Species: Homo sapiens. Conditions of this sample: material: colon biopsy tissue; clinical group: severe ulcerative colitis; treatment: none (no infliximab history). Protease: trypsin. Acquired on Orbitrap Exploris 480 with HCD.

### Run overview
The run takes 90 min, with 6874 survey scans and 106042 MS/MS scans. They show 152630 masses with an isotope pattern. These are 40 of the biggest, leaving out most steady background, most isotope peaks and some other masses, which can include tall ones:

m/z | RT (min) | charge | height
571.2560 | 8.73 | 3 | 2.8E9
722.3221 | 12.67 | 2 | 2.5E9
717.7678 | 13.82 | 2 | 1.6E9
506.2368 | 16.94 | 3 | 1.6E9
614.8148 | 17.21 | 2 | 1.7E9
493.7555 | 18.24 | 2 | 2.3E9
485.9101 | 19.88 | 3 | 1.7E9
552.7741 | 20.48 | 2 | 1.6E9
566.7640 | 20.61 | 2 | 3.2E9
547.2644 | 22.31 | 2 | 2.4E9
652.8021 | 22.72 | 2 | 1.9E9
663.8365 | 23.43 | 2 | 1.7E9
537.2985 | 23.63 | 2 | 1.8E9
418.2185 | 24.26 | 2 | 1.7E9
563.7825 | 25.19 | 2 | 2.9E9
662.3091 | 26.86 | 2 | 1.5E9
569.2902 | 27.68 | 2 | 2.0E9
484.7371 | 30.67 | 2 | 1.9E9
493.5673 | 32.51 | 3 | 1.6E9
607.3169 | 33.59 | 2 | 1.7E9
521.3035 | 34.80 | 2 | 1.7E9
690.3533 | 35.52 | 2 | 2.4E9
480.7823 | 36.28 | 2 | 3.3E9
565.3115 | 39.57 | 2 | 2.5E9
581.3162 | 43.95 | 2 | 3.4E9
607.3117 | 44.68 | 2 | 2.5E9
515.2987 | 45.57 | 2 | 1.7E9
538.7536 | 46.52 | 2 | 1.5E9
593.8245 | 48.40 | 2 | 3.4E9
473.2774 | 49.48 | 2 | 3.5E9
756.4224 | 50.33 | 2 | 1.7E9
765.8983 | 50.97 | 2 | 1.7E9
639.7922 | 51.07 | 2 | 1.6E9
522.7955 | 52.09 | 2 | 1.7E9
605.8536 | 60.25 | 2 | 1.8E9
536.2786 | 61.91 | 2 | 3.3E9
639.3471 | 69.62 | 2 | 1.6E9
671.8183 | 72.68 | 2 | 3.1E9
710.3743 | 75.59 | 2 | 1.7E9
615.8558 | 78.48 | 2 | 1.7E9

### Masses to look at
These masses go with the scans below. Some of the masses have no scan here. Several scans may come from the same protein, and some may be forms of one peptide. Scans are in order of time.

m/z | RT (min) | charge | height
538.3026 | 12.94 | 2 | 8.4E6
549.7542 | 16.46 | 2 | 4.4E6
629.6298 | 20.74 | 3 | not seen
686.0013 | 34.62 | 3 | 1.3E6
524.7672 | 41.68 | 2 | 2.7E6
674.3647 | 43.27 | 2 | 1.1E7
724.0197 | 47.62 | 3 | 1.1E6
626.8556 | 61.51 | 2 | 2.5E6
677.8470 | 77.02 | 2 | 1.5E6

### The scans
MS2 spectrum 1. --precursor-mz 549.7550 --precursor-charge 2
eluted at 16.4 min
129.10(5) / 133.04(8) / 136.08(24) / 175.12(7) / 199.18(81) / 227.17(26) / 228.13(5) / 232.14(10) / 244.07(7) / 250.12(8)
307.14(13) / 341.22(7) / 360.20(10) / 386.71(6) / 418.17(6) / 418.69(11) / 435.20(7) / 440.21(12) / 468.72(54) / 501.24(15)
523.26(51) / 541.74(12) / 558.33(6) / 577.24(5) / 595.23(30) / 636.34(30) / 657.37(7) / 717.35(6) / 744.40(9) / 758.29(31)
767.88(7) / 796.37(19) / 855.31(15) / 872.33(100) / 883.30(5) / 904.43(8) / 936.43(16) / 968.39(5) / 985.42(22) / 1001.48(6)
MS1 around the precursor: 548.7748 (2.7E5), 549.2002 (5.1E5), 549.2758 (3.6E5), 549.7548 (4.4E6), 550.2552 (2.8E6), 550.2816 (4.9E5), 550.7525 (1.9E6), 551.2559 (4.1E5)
Annotation:
y2 307.14
y3 435.20
y4 595.23
y5 758.29
y6 872.33
y7 985.42
b2 227.17
b3 341.22
y1-18 129.10
y3-17 418.17
y6-17 855.31
y7-17 968.39
a2 199.18
int LN 228.13
C(cam) immonium 133.04
Y immonium 136.08
Best match: LLNYC[+57.0215]QC[+57.0215]K (secure, 99%)
Source protein: AH receptor-interacting protein (AIP, O00170)

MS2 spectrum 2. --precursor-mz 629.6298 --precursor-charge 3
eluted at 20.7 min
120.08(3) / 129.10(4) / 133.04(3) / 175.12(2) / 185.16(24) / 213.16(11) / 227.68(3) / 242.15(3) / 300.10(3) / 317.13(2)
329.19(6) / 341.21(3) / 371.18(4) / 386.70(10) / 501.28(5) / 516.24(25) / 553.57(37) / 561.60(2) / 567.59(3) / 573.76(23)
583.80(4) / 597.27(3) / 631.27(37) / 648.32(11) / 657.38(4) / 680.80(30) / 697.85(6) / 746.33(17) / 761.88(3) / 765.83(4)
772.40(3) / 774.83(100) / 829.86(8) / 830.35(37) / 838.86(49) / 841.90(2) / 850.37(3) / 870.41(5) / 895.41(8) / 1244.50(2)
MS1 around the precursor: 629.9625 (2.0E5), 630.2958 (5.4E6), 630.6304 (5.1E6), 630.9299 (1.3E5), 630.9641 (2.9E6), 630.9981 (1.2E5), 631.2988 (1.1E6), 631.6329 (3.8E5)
Annotation:
y1 175.12
y11^2 583.80
y12^2 648.32
y13^2 697.85
y14^2 761.88
y15^2 841.90
y15^3 561.60
y16^2 870.41
F immonium 120.08
C(cam) immonium 133.04
Best match: FGC[+57.0215]QVEGDAAETPPRPR (probable, 90%)
Source protein: Dual specificity mitogen-activated protein kinase kinase 1 (MAP2K1, Q02750)

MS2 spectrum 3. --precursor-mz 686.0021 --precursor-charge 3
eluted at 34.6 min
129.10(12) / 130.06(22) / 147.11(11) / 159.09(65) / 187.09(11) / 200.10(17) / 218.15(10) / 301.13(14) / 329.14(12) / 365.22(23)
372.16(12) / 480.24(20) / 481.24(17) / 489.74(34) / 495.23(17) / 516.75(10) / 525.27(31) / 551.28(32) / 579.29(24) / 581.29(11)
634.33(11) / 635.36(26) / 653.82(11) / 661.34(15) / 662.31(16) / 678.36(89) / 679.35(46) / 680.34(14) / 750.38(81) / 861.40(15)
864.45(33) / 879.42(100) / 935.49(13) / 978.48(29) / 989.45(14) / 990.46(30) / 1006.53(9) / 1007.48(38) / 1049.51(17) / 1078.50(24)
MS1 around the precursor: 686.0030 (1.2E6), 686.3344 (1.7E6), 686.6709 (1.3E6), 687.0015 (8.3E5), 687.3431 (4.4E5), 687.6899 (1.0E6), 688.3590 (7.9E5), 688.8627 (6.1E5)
Annotation:
y1 147.11
y2 218.15
y3 365.22
y4 480.24
y5 551.28
y7 750.38
y8 879.42
y9 1007.48
y10 1078.50
b6 579.29
b7 678.36
b8 864.45
b9 978.48
b9^2 489.74
b10 1049.51
b10^2 525.27
b12^2 653.82
y1-18 129.10
y6-17 662.31
y8-18 861.40
y9-17 990.46
y9-18^2 495.23
b7-17 661.34
b9-17^2 481.24
b10-17^2 516.75
int AQ 200.10
int WN 301.13
int AQE 329.14
int WNA 372.16
W immonium 159.09
Best match: GK[+43.0058]AHAAVWNAQEAQADFAK (probable, 90%)
Source protein: AH receptor-interacting protein (AIP, O00170)

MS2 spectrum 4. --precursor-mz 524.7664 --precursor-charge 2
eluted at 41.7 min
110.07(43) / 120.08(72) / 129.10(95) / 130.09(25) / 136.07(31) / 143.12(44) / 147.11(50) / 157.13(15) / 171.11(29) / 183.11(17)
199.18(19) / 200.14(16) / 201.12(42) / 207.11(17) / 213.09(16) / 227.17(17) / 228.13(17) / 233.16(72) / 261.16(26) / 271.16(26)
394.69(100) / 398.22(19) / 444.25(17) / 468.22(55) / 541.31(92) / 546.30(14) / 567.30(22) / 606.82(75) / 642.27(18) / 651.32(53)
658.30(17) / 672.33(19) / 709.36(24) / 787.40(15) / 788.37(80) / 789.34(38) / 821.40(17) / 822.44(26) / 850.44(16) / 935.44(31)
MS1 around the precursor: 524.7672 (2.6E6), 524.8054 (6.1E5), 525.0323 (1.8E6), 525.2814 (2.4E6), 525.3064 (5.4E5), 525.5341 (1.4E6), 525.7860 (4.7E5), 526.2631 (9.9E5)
Annotation:
y1 147.11
y5 651.32
y6 788.37
y6^2 394.69
y7 935.44
y7^2 468.22
b2 261.16
b3 398.22
b5 658.30
b6 789.34
y1-18 129.10
y1-17 130.09
a2 233.16
H immonium 110.07
F immonium 120.08
Best match: IFHMEMLK (secure, 99%)
Source protein: AH receptor-interacting protein (AIP, O00170)

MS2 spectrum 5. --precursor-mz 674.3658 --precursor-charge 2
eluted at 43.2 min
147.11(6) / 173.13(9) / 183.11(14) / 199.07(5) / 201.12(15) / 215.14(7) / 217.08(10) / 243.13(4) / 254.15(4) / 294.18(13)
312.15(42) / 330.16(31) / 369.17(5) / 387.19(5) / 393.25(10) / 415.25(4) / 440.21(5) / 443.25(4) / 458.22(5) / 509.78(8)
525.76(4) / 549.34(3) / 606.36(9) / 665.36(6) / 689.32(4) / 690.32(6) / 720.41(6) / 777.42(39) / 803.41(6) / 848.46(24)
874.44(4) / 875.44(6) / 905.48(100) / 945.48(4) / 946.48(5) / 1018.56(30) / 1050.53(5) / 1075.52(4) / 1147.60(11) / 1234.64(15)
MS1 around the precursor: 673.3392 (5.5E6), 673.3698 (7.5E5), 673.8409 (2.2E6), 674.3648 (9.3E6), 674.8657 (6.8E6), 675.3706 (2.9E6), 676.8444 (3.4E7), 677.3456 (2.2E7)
Annotation:
y1 147.11
y2 294.18
y3 393.25
y5 549.34
y6 606.36
y8 777.42
y9 848.46
y10 905.48
y11 1018.56
y11^2 509.78
y12 1147.60
y13 1234.64
b2 201.12
b3 330.16
b4 443.25
b2-18 183.11
b3-18 312.15
a2 173.13
a4 415.25
prec-18^2 665.36
int SE-18 199.07
int EL-28 215.14
int SE 217.08
int EL 243.13
int SELG 387.19
Best match: ISELGAGNGGVVFK (secure, 99%)
Source protein: Dual specificity mitogen-activated protein kinase kinase 1 (MAP2K1, Q02750)

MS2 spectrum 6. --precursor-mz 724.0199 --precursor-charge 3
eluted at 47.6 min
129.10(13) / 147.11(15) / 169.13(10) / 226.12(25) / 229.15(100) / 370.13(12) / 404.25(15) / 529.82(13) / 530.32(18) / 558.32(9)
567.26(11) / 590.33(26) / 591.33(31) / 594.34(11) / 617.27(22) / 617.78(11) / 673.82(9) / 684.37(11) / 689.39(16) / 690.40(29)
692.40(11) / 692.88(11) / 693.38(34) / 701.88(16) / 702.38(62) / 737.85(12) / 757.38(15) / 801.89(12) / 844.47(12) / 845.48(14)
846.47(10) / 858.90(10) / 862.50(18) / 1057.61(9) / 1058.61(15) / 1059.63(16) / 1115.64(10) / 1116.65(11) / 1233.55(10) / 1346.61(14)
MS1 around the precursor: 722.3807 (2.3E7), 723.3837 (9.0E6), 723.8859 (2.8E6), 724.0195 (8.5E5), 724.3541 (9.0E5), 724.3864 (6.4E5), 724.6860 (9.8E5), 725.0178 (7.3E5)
Annotation:
y2 229.15
b12 1233.55
b12^2 617.27
b13^2 673.82
b14^2 737.85
b15^2 801.89
b16^2 858.90
Best match: EHSSLGHADLDALQQNPQPL (probable, 90%)
Source protein: AH receptor-interacting protein (AIP, O00170)

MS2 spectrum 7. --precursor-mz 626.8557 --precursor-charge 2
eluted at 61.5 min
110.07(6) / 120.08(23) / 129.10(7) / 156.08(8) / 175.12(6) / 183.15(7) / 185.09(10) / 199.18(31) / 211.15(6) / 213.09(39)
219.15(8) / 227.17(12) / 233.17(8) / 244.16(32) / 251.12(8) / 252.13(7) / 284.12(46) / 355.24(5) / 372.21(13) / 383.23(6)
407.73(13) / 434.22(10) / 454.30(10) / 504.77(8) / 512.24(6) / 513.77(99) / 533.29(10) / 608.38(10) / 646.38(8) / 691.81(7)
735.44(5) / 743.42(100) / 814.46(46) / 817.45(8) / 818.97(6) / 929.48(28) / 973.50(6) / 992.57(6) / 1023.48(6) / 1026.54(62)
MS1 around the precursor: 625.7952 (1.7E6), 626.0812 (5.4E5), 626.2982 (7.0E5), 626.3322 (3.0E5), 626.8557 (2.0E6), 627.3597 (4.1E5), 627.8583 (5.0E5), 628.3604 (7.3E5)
Annotation:
y1 175.12
y3 434.22
y4 533.29
y6 743.42
y6^2 372.21
y7 814.46
y7^2 407.73
y8 929.48
y9 1026.54
y9^2 513.77
b2 227.17
y9-18^2 504.77
a2 199.18
int LP-28 183.15
int PD-28 185.09
int LP 211.15
int PD 213.09
int PDA 284.12
Best match: LLPDAPLVC[+57.0215]VR (secure, 99%)
Source protein: Immunity-related GTPase family Q protein (IRGQ, Q8WZA9)

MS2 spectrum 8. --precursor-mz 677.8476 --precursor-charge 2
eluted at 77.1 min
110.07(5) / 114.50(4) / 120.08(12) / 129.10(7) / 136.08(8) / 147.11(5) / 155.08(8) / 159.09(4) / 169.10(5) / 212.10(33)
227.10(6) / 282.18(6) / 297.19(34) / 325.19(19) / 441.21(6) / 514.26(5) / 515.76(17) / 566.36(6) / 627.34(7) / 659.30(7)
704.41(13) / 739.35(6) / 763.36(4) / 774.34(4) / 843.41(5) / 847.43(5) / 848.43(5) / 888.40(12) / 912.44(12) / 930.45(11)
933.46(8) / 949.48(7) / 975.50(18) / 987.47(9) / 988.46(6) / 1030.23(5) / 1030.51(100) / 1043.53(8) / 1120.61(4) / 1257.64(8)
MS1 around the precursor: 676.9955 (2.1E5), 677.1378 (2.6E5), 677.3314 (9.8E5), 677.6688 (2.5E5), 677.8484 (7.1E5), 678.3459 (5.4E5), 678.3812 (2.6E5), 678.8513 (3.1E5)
Annotation:
y5 763.36
y7 933.46
y8 1030.51
y8^2 515.76
y11 1257.64
b2 155.08
b3 212.10
b4 325.19
a4 297.19
W immonium 159.09
Best match: PGGLPGLC[+57.0215]EWLR (secure, 99%)
Source protein: Immunity-related GTPase family Q protein (IRGQ, Q8WZA9)

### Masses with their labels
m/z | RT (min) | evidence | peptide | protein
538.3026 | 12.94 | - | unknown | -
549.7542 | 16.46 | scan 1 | LLNYC[+57.0215]QC[+57.0215]K | AIP
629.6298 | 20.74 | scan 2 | FGC[+57.0215]QVEGDAAETPPRPR | MAP2K1
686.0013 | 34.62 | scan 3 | GK[+43.0058]AHAAVWNAQEAQADFAK | AIP
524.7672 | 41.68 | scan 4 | IFHMEMLK | AIP
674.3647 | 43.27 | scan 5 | ISELGAGNGGVVFK | MAP2K1
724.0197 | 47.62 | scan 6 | EHSSLGHADLDALQQNPQPL | AIP
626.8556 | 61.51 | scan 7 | LLPDAPLVC[+57.0215]VR | IRGQ
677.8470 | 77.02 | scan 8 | PGGLPGLC[+57.0215]EWLR | IRGQ

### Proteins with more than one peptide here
- Scans 1, 3, 4 and 6: 4 peptides of AH receptor-interacting protein (AIP, O00170). These scans cover residues 129-156, 234-241 and 272-290 of its 330 residues.
- Scans 2 and 5: 2 peptides of Dual specificity mitogen-activated protein kinase kinase 1 (MAP2K1, Q02750). These scans cover residues 71-84 and 275-291 of its 393 residues.
- Scans 7 and 8: 2 peptides of Immunity-related GTPase family Q protein (IRGQ, Q8WZA9). These scans cover residues 320-330 and 436-447 of its 623 residues.